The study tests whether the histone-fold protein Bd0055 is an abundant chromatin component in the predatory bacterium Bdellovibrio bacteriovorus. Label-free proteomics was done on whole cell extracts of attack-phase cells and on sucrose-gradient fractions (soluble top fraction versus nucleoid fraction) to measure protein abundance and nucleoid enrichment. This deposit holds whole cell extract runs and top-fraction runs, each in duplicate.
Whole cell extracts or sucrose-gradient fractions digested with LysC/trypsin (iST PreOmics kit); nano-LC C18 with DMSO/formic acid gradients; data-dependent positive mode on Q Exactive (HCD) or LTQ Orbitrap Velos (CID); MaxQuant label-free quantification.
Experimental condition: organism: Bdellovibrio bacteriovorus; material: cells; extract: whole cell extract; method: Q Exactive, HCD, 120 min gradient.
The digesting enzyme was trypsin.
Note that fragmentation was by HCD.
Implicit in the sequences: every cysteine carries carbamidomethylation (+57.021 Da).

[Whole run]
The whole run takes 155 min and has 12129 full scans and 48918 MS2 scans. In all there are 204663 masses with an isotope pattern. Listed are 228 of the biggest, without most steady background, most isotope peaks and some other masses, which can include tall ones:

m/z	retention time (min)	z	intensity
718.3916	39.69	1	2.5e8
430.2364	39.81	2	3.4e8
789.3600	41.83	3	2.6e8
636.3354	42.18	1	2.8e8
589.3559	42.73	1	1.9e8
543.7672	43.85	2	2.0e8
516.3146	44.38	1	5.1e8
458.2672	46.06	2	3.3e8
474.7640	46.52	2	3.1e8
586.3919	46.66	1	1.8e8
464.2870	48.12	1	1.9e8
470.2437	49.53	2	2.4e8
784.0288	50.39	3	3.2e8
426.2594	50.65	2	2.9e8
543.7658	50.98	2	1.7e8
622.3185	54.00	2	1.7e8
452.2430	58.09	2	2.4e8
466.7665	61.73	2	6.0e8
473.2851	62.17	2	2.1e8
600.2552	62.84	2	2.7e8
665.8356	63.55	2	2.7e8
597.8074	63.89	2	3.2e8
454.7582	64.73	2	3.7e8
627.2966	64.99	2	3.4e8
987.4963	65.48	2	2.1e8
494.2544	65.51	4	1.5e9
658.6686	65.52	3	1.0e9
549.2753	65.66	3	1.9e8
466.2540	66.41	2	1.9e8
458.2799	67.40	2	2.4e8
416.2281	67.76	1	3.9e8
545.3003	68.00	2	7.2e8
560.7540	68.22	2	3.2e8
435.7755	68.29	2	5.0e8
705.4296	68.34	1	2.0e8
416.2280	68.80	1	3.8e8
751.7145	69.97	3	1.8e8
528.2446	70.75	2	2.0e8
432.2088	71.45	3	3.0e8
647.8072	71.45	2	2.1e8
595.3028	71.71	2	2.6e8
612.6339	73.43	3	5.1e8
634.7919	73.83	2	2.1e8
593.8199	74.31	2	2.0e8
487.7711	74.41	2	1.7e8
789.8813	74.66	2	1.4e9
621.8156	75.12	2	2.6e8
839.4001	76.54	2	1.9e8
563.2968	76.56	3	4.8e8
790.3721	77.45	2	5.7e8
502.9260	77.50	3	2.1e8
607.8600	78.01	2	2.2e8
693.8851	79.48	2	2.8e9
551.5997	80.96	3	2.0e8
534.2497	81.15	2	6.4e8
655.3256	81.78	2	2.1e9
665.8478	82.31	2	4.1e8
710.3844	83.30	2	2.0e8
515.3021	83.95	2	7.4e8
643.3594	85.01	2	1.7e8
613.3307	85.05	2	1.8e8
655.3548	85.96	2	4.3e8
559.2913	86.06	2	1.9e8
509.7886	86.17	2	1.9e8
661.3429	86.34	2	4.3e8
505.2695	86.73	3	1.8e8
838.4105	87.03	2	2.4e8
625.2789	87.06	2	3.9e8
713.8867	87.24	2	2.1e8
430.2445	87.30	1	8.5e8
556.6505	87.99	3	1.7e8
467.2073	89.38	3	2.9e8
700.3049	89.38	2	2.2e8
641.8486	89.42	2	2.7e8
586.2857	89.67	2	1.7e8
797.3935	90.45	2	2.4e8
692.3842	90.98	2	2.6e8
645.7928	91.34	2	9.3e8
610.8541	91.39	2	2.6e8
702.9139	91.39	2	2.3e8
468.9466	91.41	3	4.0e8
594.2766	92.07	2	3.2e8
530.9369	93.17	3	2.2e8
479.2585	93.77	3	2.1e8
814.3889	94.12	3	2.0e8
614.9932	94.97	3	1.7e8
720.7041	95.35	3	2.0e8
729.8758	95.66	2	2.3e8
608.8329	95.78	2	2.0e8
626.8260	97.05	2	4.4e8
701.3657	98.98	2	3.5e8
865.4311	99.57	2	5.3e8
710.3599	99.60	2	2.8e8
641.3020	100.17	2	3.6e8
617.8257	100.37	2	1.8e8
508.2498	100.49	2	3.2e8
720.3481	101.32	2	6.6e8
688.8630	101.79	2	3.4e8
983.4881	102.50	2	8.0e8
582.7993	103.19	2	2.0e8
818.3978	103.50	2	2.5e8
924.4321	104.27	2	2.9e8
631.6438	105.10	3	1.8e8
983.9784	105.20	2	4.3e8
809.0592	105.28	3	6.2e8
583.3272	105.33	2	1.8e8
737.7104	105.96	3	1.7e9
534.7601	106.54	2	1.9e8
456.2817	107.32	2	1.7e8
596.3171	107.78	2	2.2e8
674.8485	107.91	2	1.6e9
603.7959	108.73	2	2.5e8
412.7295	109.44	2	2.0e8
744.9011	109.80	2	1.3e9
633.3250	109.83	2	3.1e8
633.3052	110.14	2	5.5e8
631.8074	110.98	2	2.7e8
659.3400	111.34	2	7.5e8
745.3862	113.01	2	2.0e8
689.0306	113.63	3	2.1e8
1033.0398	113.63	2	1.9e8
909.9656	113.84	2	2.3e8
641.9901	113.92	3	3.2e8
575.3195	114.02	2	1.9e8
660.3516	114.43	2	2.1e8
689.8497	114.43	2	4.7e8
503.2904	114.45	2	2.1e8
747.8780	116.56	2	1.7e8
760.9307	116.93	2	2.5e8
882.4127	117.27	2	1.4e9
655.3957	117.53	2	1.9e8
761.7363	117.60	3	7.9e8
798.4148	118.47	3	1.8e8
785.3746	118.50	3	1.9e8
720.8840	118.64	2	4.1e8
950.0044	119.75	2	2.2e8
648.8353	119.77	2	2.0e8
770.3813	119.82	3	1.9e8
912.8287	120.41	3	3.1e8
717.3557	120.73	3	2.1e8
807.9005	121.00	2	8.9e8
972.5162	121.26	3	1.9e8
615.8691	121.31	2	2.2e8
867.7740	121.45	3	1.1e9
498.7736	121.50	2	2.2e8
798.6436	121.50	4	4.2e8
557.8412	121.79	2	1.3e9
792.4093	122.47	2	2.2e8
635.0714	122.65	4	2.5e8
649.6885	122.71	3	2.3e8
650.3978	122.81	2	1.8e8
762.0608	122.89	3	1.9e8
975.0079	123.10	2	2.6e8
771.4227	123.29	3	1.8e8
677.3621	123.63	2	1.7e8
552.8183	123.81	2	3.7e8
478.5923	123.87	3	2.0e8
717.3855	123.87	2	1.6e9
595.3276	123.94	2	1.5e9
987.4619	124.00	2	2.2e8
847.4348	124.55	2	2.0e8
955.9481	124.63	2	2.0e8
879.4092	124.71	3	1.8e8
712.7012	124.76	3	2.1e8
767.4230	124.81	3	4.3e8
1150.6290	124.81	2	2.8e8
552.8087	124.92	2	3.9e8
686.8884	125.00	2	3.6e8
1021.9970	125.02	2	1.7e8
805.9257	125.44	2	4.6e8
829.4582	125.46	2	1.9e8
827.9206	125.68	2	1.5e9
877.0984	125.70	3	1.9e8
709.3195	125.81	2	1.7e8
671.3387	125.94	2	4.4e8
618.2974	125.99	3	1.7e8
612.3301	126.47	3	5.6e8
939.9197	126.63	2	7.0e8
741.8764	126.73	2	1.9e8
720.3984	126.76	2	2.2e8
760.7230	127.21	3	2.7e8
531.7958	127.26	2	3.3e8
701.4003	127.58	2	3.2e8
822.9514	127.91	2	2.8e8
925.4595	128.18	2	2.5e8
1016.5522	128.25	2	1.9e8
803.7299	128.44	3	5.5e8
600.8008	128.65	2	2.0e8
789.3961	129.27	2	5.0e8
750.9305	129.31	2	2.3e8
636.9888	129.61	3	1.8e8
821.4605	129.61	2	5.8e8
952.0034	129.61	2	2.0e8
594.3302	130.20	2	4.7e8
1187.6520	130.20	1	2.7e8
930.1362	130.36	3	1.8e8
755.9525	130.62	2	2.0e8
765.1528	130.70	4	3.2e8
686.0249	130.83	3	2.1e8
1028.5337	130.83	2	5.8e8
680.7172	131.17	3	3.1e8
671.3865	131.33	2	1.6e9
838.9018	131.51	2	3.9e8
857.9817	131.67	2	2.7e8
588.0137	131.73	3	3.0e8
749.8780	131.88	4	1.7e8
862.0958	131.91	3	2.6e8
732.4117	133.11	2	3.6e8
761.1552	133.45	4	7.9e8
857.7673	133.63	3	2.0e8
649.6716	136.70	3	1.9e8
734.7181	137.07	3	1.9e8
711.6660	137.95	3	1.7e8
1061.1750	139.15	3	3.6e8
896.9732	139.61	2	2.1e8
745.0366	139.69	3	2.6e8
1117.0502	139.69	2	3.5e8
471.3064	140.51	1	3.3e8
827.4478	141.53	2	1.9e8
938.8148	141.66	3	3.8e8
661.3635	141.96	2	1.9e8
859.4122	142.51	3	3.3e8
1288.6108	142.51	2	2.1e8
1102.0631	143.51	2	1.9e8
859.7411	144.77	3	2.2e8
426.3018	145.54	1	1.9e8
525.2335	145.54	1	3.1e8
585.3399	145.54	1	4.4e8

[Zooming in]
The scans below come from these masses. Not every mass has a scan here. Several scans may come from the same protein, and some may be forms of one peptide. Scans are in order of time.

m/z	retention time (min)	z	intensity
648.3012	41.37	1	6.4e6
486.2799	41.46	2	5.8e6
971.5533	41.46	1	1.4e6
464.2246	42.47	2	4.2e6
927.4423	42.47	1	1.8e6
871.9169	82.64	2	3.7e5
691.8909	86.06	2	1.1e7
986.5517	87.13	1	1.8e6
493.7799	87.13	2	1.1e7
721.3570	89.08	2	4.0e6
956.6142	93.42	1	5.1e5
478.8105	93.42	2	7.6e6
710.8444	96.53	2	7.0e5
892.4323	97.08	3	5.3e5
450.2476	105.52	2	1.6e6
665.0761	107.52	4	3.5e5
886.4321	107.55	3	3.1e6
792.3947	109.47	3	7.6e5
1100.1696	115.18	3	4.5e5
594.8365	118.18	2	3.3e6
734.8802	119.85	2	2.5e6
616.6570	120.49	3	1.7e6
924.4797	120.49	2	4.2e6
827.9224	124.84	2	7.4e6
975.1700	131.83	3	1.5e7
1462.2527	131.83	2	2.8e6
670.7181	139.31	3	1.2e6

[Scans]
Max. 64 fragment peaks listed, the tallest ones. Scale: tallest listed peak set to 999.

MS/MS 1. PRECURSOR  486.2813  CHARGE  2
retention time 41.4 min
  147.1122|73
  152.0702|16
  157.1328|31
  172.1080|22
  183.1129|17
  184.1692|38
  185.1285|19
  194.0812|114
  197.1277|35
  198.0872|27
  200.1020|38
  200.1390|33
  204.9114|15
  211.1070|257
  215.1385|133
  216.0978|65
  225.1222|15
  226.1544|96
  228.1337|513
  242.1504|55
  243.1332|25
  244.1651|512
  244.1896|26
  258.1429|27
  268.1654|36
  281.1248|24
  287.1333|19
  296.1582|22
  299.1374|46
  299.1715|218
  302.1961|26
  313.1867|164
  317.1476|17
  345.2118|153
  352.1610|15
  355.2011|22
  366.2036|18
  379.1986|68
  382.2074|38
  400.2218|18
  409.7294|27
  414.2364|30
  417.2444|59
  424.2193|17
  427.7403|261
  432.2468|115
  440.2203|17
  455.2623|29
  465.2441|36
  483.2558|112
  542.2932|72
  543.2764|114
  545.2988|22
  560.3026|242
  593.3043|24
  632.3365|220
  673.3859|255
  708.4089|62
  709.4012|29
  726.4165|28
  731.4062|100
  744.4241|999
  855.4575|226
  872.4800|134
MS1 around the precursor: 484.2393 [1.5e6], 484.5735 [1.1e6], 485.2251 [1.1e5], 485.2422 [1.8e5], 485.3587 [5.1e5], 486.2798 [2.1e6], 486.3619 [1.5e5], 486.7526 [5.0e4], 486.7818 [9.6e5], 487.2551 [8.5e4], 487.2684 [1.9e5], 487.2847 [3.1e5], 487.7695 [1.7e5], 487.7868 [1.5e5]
Leading candidate: VQAIQSTPK (confidence 99%)
From: Bifunctional protein GlmU (glmU, Q6MHV9)
Assignments:
y7 744.4241
b2 228.1337
y2 244.1651
y8-H2O^2+ 427.7403
b2-NH3 211.1070
y6 673.3859
y5 560.3026
y8-NH3 855.4575
b3 299.1715
int QAI 313.1867
y3 345.2118
y8 872.4800
y4 432.2468
y5-NH3 543.2764
y2-H2O 226.1544
y1 147.1122
y5-H2O 542.2932
int QS 216.0978
int IQ 242.1504
int QA 200.1020
a2 200.1390
int AI-CO 157.1328
y4-H2O 414.2364
y7-H2O 726.4165
int QS-H2O 198.0872
int QA-CO 172.1080
int AI 185.1285
int QST 317.1476

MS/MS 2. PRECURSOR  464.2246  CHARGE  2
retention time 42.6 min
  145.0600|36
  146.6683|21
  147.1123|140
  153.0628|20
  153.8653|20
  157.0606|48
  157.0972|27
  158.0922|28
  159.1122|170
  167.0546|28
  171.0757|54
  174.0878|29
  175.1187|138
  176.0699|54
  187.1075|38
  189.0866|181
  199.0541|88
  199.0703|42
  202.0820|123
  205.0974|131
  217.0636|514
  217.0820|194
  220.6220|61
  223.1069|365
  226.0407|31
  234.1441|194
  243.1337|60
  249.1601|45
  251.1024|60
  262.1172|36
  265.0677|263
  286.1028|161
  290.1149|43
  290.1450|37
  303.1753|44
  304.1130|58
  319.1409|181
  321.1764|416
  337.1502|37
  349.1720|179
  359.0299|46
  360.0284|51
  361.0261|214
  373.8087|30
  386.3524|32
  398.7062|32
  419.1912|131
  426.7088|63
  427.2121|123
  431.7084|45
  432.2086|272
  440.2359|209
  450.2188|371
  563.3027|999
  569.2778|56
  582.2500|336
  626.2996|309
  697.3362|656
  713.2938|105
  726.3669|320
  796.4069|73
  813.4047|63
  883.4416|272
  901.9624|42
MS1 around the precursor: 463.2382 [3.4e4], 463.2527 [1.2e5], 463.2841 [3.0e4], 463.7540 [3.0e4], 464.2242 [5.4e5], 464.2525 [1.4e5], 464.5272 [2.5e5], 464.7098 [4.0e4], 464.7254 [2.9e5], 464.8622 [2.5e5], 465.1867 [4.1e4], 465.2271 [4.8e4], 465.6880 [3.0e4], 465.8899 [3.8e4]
Leading candidate: GGSYLESSK (confidence 99%)
From: Bifunctional protein GlmU (glmU, Q6MHV9)
Assignments:
y5 563.3027
y3 321.1764
y4 450.2188
y6 726.3669
y4-H2O 432.2086
y2 234.1441
int ESS-H2O 286.1028
y1 147.1123
b3 202.0820
y7 813.4047
y8-H2O^2+ 426.7088
int ESS 304.1130
a3 174.0878

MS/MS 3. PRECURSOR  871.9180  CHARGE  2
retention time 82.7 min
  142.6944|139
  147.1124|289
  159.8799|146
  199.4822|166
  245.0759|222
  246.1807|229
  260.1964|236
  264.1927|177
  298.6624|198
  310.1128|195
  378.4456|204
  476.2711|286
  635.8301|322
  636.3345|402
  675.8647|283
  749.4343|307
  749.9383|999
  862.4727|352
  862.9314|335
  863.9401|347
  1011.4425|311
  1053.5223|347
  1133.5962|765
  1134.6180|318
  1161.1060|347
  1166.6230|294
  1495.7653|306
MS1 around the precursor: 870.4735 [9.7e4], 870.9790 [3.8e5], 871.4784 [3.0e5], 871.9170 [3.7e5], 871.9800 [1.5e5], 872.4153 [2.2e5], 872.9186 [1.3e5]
Leading candidate: no confident match

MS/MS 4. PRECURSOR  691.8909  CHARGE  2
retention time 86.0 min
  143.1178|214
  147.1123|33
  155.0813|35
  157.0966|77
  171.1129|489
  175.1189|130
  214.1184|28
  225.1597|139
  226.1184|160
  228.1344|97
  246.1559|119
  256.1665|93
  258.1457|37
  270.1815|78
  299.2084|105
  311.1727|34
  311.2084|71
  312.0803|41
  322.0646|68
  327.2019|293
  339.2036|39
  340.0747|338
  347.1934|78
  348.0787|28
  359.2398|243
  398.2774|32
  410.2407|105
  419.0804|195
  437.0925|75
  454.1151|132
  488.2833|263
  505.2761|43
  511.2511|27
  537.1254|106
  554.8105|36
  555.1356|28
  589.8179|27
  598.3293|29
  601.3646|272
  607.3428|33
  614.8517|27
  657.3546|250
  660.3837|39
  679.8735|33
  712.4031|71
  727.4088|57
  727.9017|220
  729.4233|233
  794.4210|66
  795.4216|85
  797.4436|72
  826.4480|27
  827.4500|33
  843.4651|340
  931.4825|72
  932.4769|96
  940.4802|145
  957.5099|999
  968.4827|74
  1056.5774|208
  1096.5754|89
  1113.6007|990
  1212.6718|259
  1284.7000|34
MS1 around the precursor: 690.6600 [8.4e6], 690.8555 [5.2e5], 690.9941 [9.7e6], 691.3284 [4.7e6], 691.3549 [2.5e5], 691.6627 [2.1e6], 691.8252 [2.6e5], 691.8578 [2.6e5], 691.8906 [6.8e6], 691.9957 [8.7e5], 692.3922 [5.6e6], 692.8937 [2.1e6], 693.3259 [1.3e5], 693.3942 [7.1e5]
Leading candidate: VAVGVNNQLELAR (confidence 99%)
From: Bifunctional protein GlmU (glmU, Q6MHV9)
Assignments:
y8 957.5099
y10 1113.6007
b2 171.1129
y7 843.4651
b4 327.2019
y5 601.3646
y4 488.2833
y11 1212.6718
y3 359.2398
y6 729.4233
a2 143.1178
y9 1056.5774
y8-NH3 940.4802
y1 175.1189
y2 246.1559
a4 299.2084
int AVG 228.1344
int VGV 256.1665
y10-NH3 1096.5754
b3 270.1815
int VG 157.0966
y6-NH3 712.4031
y11-NH3^2+ 598.3293
int VN 214.1184
y7-NH3 826.4480

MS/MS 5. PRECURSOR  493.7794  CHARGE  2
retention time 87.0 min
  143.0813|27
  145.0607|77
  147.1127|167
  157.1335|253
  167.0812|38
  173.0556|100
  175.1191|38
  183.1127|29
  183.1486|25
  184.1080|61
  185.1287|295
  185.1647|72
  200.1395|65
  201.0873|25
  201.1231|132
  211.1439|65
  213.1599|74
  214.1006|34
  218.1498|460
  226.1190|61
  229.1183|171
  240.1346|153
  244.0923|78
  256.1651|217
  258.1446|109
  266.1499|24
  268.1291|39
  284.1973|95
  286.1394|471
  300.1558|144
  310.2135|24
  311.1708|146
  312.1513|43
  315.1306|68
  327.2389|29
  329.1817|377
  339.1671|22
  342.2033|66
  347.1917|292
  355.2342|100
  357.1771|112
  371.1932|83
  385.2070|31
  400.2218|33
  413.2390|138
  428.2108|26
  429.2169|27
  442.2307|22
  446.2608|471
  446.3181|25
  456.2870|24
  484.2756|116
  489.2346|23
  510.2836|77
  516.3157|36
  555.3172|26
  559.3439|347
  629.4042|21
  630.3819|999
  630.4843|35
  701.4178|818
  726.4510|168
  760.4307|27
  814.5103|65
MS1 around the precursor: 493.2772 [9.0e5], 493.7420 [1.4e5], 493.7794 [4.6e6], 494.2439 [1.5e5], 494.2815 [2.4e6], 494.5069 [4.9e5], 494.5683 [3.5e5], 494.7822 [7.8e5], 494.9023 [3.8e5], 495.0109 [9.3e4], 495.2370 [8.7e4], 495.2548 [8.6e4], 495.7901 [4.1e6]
Leading candidate: GDLAAIVEAK (confidence 99%)
From: Bifunctional protein GlmU (glmU, Q6MHV9)
Assignments:
y6 630.3819
y7 701.4178
y4 446.2608
b3 286.1394
y2 218.1498
y3-H2O 329.1817
y5 559.3439
int LA 185.1287
y3 347.1917
int LA-CO 157.1335
int LAA 256.1651
int DL 229.1183
y1 147.1127
int DLA 300.1558
int AIVE 413.2390
y2-NH3 201.1231
b4 357.1771
a3 258.1446
b2 173.0556
int AAIV 355.2342
int AIV 284.1973
int DLAA 371.1932
a2 145.0607
int IV 213.1599
int IV-CO 185.1647
int IVE 342.2033
y8 814.5103
y2-H2O 200.1395
b3-H2O 268.1291
a5 400.2218
int AA 143.0813
b5 428.2108
int EA 201.0873
b4-H2O 339.1671

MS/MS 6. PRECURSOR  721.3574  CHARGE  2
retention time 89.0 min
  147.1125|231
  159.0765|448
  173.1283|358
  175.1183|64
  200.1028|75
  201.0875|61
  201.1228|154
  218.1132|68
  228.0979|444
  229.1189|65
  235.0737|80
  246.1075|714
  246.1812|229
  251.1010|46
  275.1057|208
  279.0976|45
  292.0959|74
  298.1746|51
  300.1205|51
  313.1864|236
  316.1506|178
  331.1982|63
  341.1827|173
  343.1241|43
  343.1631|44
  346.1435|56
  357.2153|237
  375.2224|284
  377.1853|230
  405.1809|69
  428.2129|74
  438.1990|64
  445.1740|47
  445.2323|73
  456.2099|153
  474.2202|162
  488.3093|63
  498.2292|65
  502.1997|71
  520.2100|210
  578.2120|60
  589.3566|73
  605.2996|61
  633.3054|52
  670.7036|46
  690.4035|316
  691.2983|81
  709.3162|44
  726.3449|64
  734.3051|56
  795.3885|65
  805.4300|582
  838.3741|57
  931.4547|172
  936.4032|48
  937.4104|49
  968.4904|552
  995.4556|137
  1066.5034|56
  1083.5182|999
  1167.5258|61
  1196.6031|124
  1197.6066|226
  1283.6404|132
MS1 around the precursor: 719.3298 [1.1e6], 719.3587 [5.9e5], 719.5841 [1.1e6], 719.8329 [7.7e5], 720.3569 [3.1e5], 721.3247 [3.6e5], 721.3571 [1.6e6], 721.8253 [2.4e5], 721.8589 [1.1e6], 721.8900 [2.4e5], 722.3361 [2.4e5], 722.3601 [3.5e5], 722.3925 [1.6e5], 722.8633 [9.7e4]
Leading candidate: TGSLDYDTTIEVK (confidence 99%)
From: Lipoprotein SmpA/OmlA domain-containing protein (Bd3069, Q6MIS9)
Assignments:
y9 1083.5182
b3 246.1075
y7 805.4300
y8 968.4904
b2 159.0765
b3-H2O 228.0979
int SL-CO 173.1283
y6 690.4035
y3 375.2224
y3-H2O 357.2153
y1 147.1125
y2 246.1812
int SLD 316.1506
b4-H2O 341.1827
b5 474.2202
int SL 201.1228
b5-H2O 456.2099
y11 1283.6404
y10 1196.6031
int TTIE 445.2323
y5 589.3566
a3 218.1132
int LD 229.1189
y4 488.3093
y9-NH3 1066.5034
b7-H2O 734.3051
b9-H2O isotope 937.4104
b9-H2O 936.4032
int DY-CO 251.1010
int DY 279.0976

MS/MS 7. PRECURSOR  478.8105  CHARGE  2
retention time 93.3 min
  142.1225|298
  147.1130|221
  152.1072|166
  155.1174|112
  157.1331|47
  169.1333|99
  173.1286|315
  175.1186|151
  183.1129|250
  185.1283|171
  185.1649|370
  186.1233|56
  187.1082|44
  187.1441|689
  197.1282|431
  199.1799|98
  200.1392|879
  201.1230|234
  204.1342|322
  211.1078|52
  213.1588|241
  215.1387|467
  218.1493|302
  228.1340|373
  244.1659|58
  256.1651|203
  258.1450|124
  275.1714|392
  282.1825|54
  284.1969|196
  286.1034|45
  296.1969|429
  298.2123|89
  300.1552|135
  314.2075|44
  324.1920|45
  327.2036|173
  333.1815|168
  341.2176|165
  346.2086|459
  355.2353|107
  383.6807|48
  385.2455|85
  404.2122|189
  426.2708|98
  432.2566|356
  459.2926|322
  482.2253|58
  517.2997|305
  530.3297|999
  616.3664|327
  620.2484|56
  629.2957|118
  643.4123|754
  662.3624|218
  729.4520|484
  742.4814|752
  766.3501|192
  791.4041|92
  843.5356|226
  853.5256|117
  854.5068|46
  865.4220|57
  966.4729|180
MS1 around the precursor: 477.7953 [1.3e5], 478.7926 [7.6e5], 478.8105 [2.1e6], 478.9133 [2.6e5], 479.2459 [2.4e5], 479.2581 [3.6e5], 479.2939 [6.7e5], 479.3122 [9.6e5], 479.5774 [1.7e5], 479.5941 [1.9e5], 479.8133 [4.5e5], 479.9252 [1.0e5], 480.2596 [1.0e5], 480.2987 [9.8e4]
Leading candidate: LTVIALAAGK (confidence 99%)
From: a variant or close relative of Bifunctional protein GlmU (glmU, Q6MHV9)
Assignments:
y6 530.3297
y7 643.4123
y8 742.4814
a2 187.1441
b2 215.1387
y4 346.2086
b2-H2O 197.1282
b3-H2O 296.1969
y3 275.1714
int VI-CO 185.1649
y2 204.1342
y5 459.2926
int VI 213.1588
y9 843.5356
y1 147.1130
int ALA 256.1651
int VIA 284.1969
int ALAA 327.2036
int IA 185.1283
y3-NH3 258.1450
int IAL 298.2123
int TVIA 385.2455
y2-H2O 186.1233
int IA-CO 157.1331
b3 314.2075
y2-NH3 187.1082
Likely also present: ISGLVTVHFGYDK/3 at m/z 479.26, with b2 201.1230, y4 482.2253, y5 629.2957, y6 766.3501, y7 865.4220, y8 966.4729

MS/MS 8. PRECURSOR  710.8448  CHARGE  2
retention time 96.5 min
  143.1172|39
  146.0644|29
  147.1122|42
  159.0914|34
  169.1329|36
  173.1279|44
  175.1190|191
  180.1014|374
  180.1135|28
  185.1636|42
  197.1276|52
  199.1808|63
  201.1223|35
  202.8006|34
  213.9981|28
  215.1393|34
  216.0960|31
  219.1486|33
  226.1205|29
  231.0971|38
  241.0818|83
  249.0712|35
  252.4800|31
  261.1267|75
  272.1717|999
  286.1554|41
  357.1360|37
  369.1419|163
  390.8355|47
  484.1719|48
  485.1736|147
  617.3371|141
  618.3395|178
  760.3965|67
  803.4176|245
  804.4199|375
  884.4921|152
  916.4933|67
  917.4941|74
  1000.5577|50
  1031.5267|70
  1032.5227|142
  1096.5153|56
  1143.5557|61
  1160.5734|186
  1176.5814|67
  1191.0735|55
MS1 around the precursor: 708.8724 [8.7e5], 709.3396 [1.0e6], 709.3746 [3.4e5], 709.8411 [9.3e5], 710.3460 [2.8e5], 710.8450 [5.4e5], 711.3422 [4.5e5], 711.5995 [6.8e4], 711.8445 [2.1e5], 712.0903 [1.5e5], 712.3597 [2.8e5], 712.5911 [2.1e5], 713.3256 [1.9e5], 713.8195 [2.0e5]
Leading candidate: LM(ox)EDGVLM(ox)IDPR (confidence 99%)
From: Bifunctional protein GlmU (glmU, Q6MHV9)
Assignments:
y2 272.1717
y1 175.1190
b2 261.1267
y8 isotope 917.4941
y9 1031.5267
y6 760.3965
y8 916.4933
b2-CH4SO 197.1276

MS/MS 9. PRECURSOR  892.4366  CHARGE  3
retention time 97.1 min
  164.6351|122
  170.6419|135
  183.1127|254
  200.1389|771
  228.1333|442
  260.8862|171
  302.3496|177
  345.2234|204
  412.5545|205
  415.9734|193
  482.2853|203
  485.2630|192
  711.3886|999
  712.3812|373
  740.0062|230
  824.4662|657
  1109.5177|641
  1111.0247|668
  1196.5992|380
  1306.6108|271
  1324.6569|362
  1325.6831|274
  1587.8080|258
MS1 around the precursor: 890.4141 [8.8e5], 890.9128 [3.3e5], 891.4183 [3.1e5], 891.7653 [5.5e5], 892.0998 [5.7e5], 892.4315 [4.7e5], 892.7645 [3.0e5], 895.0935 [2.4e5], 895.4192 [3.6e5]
Leading candidate: QVVEPM(ox)GVACYVQDEQLGTAHAVR selected as M+2 (confidence 90%)
From: Bifunctional protein GlmU (glmU, Q6MHV9)
Assignments:
y7 711.3886
a2 200.1389
y8 824.4662
y20^2+ 1109.5177
b2 228.1333
y11 1196.5992
y12 1324.6569
y3 345.2234
y4 482.2853

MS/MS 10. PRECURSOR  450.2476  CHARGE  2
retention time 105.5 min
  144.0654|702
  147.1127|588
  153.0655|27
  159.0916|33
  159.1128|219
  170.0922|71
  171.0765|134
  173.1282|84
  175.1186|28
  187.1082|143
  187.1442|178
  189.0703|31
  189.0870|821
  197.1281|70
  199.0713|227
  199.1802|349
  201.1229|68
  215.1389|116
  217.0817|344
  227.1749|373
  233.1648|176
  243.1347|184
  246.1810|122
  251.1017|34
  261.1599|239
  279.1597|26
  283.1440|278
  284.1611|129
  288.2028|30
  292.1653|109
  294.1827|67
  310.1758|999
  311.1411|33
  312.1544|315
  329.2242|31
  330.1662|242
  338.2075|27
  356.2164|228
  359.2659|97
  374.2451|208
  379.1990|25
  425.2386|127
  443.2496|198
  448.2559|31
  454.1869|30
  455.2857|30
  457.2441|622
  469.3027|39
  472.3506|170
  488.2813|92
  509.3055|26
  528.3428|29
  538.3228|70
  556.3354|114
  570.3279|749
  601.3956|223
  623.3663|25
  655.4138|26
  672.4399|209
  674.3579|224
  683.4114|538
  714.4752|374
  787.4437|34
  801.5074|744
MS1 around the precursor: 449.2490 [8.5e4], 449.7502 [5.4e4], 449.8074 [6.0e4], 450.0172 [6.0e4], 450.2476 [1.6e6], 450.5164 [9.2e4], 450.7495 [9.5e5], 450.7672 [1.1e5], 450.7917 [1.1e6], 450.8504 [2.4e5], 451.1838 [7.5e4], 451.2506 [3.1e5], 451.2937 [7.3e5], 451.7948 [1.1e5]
Leading candidate: DTLLFYK (confidence 99%)
From: Lipoprotein SmpA/OmlA domain-containing protein (Bd3069, Q6MIS9)
Assignments:
y2 310.1758
a2 189.0870
y4 570.3279
y3 457.2441
y1 147.1127
y5 683.4114
int LL 227.1749
int LL-CO 199.1802
b2 217.0817
b3-H2O 312.1544
int FY-CO 283.1440
b3 330.1662
int LF 261.1599
b2-H2O 199.0713
int LLF 374.2451
b4 443.2496
int TL-CO 187.1442
int LF-CO 233.1648
b4-H2O 425.2386
int TL 215.1389
y2-H2O 292.1653
int TL-H2O 197.1281
int FY 311.1411
Likely also present: VSLELIVK/2 at m/z 450.79, with b2 187.1082, y2 246.1810, y3 359.2659, y4 472.3506, y5 601.3956, y6 714.4752, y7 801.5074

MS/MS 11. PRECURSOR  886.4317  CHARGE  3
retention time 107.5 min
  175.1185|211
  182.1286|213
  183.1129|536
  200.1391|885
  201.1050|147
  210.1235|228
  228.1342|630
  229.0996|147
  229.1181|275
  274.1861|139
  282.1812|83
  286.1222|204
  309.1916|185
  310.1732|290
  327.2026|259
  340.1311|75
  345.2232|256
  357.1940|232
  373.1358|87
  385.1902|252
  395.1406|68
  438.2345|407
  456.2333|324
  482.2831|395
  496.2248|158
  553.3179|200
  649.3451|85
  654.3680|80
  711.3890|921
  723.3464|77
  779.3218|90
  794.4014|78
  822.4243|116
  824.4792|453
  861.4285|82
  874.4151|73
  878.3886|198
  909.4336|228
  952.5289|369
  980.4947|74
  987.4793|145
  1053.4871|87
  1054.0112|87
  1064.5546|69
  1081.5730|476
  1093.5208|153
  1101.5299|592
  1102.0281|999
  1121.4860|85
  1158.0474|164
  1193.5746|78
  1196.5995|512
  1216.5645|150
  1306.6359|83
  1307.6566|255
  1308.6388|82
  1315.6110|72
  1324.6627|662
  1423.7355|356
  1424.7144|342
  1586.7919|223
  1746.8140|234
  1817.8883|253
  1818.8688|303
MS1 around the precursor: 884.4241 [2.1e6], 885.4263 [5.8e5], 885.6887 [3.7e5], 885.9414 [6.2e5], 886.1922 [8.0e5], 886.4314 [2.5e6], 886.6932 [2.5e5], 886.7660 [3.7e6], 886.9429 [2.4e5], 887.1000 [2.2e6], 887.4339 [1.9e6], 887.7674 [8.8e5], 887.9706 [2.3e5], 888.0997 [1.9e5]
Leading candidate: QVVEPMGVACYVQDEQLGTAHAVR (confidence 99%)
From: Bifunctional protein GlmU (glmU, Q6MHV9)
Assignments:
y20^2+ isotope 1102.0281
y7 711.3890
a2 200.1391
y12 1324.6627
b2 228.1342
y20^2+ 1101.5299
y11 1196.5995
y10 1081.5730
y8 824.4792
b4-H2O 438.2345
y4 482.2831
y9 952.5289
y13 1423.7355
b3-NH3 310.1732
int VE 229.1181
b3 327.2026
y3 345.2232
int PMGV 385.1902
y15 1746.8140
b2-H2O 210.1235
y16^2+ 909.4336
y14 1586.7919
y1 175.1185
int PMG 286.1222
y5 553.3179
b3-H2O 309.1916
int PM-CO 201.1050
int PM 229.0996
y18^2+ 987.4793
y2 274.1861
b8-H2O 822.4243
b10-H2O 1053.4871
int QDE 373.1358
y12-H2O 1306.6359
y6 654.3680
b7-H2O 723.3464
b12-H2O 1315.6110
y10-NH3 1064.5546
int ACY 395.1406

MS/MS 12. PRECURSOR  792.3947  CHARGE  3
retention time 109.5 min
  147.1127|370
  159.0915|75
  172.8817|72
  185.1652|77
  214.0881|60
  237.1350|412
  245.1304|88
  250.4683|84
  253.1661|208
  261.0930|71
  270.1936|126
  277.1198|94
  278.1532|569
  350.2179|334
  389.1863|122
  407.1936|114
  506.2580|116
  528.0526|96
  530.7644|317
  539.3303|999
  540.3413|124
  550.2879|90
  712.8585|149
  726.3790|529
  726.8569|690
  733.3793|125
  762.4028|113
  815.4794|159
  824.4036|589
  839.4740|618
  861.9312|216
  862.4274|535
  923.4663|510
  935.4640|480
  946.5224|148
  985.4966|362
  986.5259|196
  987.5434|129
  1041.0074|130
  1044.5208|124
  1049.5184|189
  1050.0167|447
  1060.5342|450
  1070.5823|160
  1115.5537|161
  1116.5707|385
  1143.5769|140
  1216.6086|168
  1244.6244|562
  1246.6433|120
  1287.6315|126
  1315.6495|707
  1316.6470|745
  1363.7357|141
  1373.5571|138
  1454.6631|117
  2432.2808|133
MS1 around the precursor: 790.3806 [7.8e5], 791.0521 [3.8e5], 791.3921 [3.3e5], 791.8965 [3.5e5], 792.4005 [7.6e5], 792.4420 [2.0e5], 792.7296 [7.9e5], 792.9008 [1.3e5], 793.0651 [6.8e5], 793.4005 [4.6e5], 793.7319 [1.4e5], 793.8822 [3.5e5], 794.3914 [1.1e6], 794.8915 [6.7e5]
Leading candidate: LRPETEIFEEAHVGNFVEMK (confidence 99%)
From: Bifunctional protein GlmU (glmU, Q6MHV9)
Assignments:
b11 isotope 1316.6470
b11 1315.6495
b12^2+ 726.8569
b7 839.4740
y7 824.4036
y2 278.1532
b10 1244.6244
b6 726.3790
y8 923.4663
b16^2+ 935.4640
y9 1060.5342
b18^2+ isotope 1050.0167
int HV 237.1350
y1 147.1127
b3-NH3 350.2179
y9^2+ 530.7644
b15^2+ 861.9312
b2-NH3 253.1661
b8 986.5259
b18^2+ 1049.5184
b9 1115.5537
b18-NH3^2+ 1041.0074
b2 270.1936
y3-H2O 389.1863
y4 506.2580
y3 407.1936
int FE 277.1198
int EM 261.0930

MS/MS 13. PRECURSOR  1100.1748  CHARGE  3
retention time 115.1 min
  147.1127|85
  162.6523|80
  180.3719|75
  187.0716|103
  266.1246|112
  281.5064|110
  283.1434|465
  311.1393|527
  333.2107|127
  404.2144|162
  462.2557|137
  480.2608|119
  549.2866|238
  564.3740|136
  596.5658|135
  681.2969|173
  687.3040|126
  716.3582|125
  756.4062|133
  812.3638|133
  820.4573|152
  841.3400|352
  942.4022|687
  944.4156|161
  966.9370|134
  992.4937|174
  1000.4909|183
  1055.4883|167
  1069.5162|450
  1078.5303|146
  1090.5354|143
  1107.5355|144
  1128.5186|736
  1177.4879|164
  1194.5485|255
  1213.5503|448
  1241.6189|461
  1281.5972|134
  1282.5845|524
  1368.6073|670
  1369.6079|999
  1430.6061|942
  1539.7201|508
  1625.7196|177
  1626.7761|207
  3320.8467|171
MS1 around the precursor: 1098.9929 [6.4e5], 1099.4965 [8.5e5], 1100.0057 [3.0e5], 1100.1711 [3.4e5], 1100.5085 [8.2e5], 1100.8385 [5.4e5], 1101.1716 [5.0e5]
Leading candidate: AGHLTYLGDAEIGEEVNVGCGTITCNYAADK (confidence 90%)
From: Bifunctional protein GlmU (glmU, Q6MHV9)
Assignments:
y13 1430.6061
b11 1128.5186
y8 942.4022
b12 1241.6189
y11 1213.5503
y7 841.3400
y15-H2O 1625.7196
y9 1055.4883
y4 404.2144
b7 756.4062
y12^2+ 687.3040
b5 480.2608
b3 266.1246
y1 147.1127

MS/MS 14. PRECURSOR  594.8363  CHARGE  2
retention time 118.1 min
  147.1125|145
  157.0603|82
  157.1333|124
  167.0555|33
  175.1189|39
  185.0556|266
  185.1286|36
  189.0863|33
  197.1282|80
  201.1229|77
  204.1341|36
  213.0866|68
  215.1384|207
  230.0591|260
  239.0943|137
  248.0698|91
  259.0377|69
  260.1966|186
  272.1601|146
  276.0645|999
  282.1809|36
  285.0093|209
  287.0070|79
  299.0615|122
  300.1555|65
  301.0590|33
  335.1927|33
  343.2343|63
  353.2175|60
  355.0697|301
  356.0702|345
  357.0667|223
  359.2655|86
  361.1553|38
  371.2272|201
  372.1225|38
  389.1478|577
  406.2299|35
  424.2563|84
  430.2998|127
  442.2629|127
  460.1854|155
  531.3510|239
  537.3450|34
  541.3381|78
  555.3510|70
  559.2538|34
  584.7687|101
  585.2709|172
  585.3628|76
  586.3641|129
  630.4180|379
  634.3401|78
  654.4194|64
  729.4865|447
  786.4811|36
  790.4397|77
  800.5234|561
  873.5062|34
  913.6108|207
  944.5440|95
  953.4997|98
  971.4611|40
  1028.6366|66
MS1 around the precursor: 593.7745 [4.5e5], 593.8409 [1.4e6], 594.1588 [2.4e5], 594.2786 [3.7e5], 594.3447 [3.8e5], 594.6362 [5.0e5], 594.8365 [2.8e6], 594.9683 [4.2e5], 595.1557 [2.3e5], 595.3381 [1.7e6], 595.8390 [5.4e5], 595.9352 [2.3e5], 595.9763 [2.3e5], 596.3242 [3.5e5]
Leading candidate: CDLAVVTAVLK (confidence 70%) / CDLAVVTAVIK (confidence 25%)
From: Bifunctional protein GlmU (glmU, Q6MHV9)
Assignments (top candidate):
b2 276.0645
b3 389.1478
y8 800.5234
y7 729.4865
y6 630.4180
y5 531.3510
y9 913.6108
int AVVT 371.2272
y2 260.1966
b4 460.1854
int VTA 272.1601
y1 147.1125
y4 430.2998
int LA-CO 157.1333
a2 248.0698
y3 359.2655
int VT 201.1229
y10 1028.6366
int DLA 300.1555
a3 361.1553
int LA 185.1286
b5 559.2538

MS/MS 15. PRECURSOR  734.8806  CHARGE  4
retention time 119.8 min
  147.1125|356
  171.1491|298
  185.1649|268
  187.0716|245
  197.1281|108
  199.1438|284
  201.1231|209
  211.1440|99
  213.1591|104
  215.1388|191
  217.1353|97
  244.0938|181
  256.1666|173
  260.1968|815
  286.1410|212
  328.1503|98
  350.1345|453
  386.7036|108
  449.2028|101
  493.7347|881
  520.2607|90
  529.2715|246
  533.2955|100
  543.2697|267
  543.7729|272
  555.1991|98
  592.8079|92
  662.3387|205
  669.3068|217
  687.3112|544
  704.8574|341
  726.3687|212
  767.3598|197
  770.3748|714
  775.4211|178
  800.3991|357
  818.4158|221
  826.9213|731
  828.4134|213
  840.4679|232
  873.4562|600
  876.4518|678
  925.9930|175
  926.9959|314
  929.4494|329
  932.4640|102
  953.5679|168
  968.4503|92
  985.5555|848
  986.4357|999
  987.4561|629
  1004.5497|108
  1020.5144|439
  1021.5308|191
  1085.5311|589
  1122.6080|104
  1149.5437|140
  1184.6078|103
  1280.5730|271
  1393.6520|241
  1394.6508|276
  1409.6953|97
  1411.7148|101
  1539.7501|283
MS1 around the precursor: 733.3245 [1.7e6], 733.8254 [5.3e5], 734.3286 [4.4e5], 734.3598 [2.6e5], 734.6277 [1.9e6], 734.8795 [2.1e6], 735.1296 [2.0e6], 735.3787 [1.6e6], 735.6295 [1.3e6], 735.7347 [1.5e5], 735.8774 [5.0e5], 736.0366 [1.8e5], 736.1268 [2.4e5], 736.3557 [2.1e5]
Leading candidate: CAKPETIEGVVVIMNGDHPLIEASDIK selected as M+1 (confidence 99%)
From: Bifunctional protein GlmU (glmU, Q6MHV9)
Assignments:
b9^2+ 493.7347
y9 985.5555
y2 260.1968
y15^2+ 826.9213
y14^2+ 770.3748
y16^2+ 876.4518
b10 1085.5311
b6 687.3112
b7 800.3991
y1 147.1125
y13^2+ 704.8574
b8 929.4494
int VV-CO 171.1491
int VV 199.1438
y14 1539.7501
b10^2+ isotope 543.7729
int VI-CO 185.1649
b10^2+ 543.2697
int EG 187.0716
y15-NH3^2+ 818.4158
b6-H2O 669.3068
int EGV 286.1410
y6 662.3387
int TI 215.1388
y7 775.4211
y17^2+ 925.9930
int GVV 256.1666
int TI-H2O 197.1281
int VI 213.1591
y10 1122.6080
b11 1184.6078
y5 533.2955
int PL 211.1440
int PET 328.1503
b11^2+ 592.8079
b9-H2O 968.4503

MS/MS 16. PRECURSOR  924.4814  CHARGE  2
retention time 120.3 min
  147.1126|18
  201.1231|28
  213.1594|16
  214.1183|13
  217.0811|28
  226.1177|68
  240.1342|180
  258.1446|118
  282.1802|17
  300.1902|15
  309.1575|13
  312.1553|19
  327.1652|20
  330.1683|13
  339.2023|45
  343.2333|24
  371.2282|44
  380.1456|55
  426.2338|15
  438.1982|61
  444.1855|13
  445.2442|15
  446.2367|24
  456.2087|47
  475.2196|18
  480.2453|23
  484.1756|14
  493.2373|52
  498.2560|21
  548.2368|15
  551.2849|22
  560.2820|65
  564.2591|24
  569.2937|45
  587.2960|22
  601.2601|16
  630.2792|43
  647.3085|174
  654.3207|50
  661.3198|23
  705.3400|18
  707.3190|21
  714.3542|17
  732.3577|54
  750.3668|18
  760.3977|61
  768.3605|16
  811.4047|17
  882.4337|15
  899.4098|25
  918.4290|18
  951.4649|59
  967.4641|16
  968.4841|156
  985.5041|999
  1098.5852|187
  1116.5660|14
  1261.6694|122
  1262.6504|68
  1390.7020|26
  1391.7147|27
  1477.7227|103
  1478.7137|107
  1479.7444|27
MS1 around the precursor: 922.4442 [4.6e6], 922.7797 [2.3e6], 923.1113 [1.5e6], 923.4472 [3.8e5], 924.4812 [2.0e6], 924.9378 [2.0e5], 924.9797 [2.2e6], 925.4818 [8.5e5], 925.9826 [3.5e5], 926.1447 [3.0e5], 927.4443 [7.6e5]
Leading candidate: ASVLSEYLPQISNNNAK (confidence 99%)
From: Bifunctional protein GlmU (glmU, Q6MHV9)
Assignments:
y9 985.5041
y10 1098.5852
b3-H2O 240.1342
y6 647.3085
y9-NH3 968.4841
y11 1261.6694
b3 258.1446
y13 isotope 1478.7137
y13 1477.7227
int PQ 226.1177
y5 560.2820
y7 760.3977
int SEY 380.1456
b7-H2O 732.3577
int PQISNN 654.3207
b6-H2O 569.2937
int LPQ 339.2023
b4 371.2282
y6-NH3 630.2792
int SE 217.0811
y2-NH3 201.1231
y12 isotope 1391.7147
y12 1390.7020
a4 343.2333
y4 446.2367
b6 587.2960
int LSE-H2O 312.1553
b7 750.3668
y1 147.1126
int SVL-H2O 282.1802
int VL 213.1594
int PQIS 426.2338
int SVL 300.1902
int LSE 330.1683

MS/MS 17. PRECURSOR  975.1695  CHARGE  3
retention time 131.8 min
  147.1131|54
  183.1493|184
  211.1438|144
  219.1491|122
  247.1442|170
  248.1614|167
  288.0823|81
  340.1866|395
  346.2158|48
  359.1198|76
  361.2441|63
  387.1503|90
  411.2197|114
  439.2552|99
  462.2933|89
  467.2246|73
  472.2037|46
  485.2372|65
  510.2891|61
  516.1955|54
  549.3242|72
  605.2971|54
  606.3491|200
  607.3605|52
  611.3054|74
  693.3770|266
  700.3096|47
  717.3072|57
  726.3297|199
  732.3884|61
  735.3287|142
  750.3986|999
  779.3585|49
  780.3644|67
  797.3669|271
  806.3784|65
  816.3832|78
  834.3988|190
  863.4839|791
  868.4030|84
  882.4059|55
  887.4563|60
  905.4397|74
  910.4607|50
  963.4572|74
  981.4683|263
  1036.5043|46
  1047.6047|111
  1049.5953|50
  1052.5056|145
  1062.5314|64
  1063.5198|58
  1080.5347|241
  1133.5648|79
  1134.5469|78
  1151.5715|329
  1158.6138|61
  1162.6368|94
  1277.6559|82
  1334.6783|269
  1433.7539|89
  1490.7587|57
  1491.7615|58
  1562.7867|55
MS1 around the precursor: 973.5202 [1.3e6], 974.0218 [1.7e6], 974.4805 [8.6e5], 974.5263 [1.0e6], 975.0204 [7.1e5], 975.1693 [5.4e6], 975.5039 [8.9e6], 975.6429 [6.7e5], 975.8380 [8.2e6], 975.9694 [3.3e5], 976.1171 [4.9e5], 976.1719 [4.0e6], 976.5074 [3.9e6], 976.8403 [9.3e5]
Leading candidate: VFVGSDTQFVAPIEVGDDAIIGSGSTITK (confidence 99%)
From: Bifunctional protein GlmU (glmU, Q6MHV9)
Assignments:
y8 750.3986
y9 863.4839
int PIE 340.1866
b11 1151.5715
y14 1334.6783
y7 693.3770
b9 981.4683
b10 1080.5347
y6 606.3491
b8 834.3988
int PI-CO 183.1493
b2 247.1442
y2 248.1614
int PI 211.1438
a2 219.1491
y11 1047.6047
int PIEV 439.2552
y12 1162.6368
int VGDD 387.1503
y4 462.2933
y15 1433.7539
y13 1277.6559
int GDD 288.0823
b11-H2O 1133.5648
b11-NH3 1134.5469
b8-H2O 816.3832
int GDDA 359.1198
int PIEVGD 611.3054
b9-H2O 963.4572
y5 549.3242
b10-H2O 1062.5314
y3 361.2441
y8-H2O 732.3884
b10-NH3 1063.5198
b14 isotope 1491.7615
b14 1490.7587
y16 1562.7867
y1 147.1131
b6 605.2971
b3 346.2158

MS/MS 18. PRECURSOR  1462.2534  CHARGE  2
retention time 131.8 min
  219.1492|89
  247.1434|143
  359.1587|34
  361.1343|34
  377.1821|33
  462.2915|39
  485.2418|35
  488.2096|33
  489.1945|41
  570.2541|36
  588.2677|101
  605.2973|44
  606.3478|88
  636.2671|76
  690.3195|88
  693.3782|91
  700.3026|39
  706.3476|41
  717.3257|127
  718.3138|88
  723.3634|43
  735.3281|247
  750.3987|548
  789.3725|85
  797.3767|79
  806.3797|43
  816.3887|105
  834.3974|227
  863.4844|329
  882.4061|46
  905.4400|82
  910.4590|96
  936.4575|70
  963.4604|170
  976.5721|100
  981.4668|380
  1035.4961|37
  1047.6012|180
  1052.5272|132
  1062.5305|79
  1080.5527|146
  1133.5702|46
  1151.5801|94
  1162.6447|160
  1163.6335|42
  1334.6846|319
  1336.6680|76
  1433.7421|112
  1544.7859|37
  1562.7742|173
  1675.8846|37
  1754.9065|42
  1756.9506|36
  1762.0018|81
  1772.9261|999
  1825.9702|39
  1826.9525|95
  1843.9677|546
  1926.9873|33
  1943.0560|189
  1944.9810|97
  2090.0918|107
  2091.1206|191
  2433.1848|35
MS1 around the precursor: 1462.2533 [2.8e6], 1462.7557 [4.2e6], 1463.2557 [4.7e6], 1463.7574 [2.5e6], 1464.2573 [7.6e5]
Same neutral mass as scan 17, at another charge and at about the same time. Shared peaks include that scan's y7, y8, y9, y11, y12, y14, y15 and y16.
Leading candidate: VFVGSDTQFVAPIEVGDDAIIGSGSTITK (confidence 99%)
From: Bifunctional protein GlmU (glmU, Q6MHV9)
Assignments:
y18 1772.9261
y8 750.3987
y19 1843.9677
b9 981.4668
y9 863.4844
y14 1334.6846
b8 834.3974
y20 1943.0560
y11 1047.6012
y16 1562.7742
b9-H2O 963.4604
y12 1162.6447
b10 1080.5527
b2 247.1434
y15 1433.7421
y21 2090.0918
b8-H2O 816.3887
y10 976.5721
y19-NH3 1826.9525
b11 1151.5801
y7 693.3782
a2 219.1492
y6 606.3478
b10-H2O 1062.5305
b11-H2O 1133.5702
b6 605.2973
y18-H2O 1754.9065
b7 706.3476
y4 462.2915
y19-H2O 1825.9702
y17 1675.8846
y16-H2O 1544.7859
int GSDT 361.1343
int VGSD 359.1587
int TQF 377.1821

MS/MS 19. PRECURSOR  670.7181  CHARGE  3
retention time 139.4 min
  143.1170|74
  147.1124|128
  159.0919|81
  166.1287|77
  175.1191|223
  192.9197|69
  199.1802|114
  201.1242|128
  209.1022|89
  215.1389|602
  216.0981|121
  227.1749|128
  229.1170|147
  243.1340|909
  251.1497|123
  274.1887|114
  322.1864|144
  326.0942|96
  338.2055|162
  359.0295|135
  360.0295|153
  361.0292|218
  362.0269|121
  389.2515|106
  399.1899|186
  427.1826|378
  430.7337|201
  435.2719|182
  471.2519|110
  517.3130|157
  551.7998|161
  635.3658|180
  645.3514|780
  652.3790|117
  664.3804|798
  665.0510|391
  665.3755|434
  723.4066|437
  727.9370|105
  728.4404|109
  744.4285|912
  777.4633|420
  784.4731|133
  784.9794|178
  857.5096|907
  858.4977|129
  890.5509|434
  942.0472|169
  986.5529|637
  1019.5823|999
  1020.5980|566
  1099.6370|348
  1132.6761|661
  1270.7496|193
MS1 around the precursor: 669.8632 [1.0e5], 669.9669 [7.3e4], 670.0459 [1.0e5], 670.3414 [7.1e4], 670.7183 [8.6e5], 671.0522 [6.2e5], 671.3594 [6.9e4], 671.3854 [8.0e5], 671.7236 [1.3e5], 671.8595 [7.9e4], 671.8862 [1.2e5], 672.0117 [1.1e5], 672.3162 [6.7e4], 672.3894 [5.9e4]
Leading candidate: QSDILLAHLELLFQTIR (confidence 99%)
From: Uncharacterized protein (Bd2903, Q6MJ80)
Assignments:
y8 1019.5823
y5 664.3804
y9 1132.6761
b7-H2O 723.4066
b12-NH3^2+ 665.3755
y7 890.5509
y6 777.4633
precursor-NH3^3+ 665.0510
b4-NH3 427.1826
y1 175.1191
b8-H2O^2+ 430.7337
int LLAH 435.2719
y10^2+ 635.3658
b10-H2O^2+ 551.7998
y4 517.3130
int LAH 322.1864
b2 216.0981
y3 389.2515

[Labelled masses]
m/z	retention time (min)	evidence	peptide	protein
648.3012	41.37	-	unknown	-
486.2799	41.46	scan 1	VQAIQSTPK	glmU
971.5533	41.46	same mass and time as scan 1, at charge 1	VQAIQSTPK	glmU
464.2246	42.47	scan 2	GGSYLESSK	glmU
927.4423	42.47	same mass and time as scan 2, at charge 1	GGSYLESSK	glmU
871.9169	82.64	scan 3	unknown	-
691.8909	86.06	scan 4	VAVGVNNQLELAR	glmU
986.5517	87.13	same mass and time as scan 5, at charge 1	GDLAAIVEAK	glmU
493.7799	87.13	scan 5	GDLAAIVEAK	glmU
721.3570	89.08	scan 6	TGSLDYDTTIEVK	Lipoprotein SmpA/OmlA domain-containing protein (Q6MIS9)
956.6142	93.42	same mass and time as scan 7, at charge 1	LTVIALAAGK	a variant or close relative of glmU
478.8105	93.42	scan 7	LTVIALAAGK	a variant or close relative of glmU
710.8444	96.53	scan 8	LM(ox)EDGVLM(ox)IDPR	glmU
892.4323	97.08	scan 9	QVVEPM(ox)GVACYVQDEQLGTAHAVR selected as M+2	glmU
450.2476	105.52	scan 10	DTLLFYK	Lipoprotein SmpA/OmlA domain-containing protein (Q6MIS9)
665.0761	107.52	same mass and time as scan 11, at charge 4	QVVEPMGVACYVQDEQLGTAHAVR	glmU
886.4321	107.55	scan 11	QVVEPMGVACYVQDEQLGTAHAVR	glmU
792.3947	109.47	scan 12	LRPETEIFEEAHVGNFVEMK	glmU
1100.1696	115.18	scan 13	AGHLTYLGDAEIGEEVNVGCGTITCNYAADK	glmU
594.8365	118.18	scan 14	CDLAVVTAVLK (I or L uncertain)	glmU
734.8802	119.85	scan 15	CAKPETIEGVVVIMNGDHPLIEASDIK selected as M+1	glmU
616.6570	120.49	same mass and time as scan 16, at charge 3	ASVLSEYLPQISNNNAK	glmU
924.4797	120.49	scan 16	ASVLSEYLPQISNNNAK	glmU
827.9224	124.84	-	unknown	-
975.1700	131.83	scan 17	VFVGSDTQFVAPIEVGDDAIIGSGSTITK	glmU
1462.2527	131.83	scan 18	VFVGSDTQFVAPIEVGDDAIIGSGSTITK	glmU
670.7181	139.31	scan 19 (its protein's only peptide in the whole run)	QSDILLAHLELLFQTIR	Uncharacterized protein (Q6MJ80) (rests on one peptide)

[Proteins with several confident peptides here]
- Scans 1, 2, 4, 5, 7, 8, 9, 11, 12, 13, 14, 15, 16, 17 and 18: 13 peptides of Bifunctional protein GlmU (glmU, Q6MHV9) or of its close relatives.
- Scans 6 and 10: 2 peptides of Lipoprotein SmpA/OmlA domain-containing protein (Bd3069, Q6MIS9). These scans cover residues 66-85 of its 157 residues.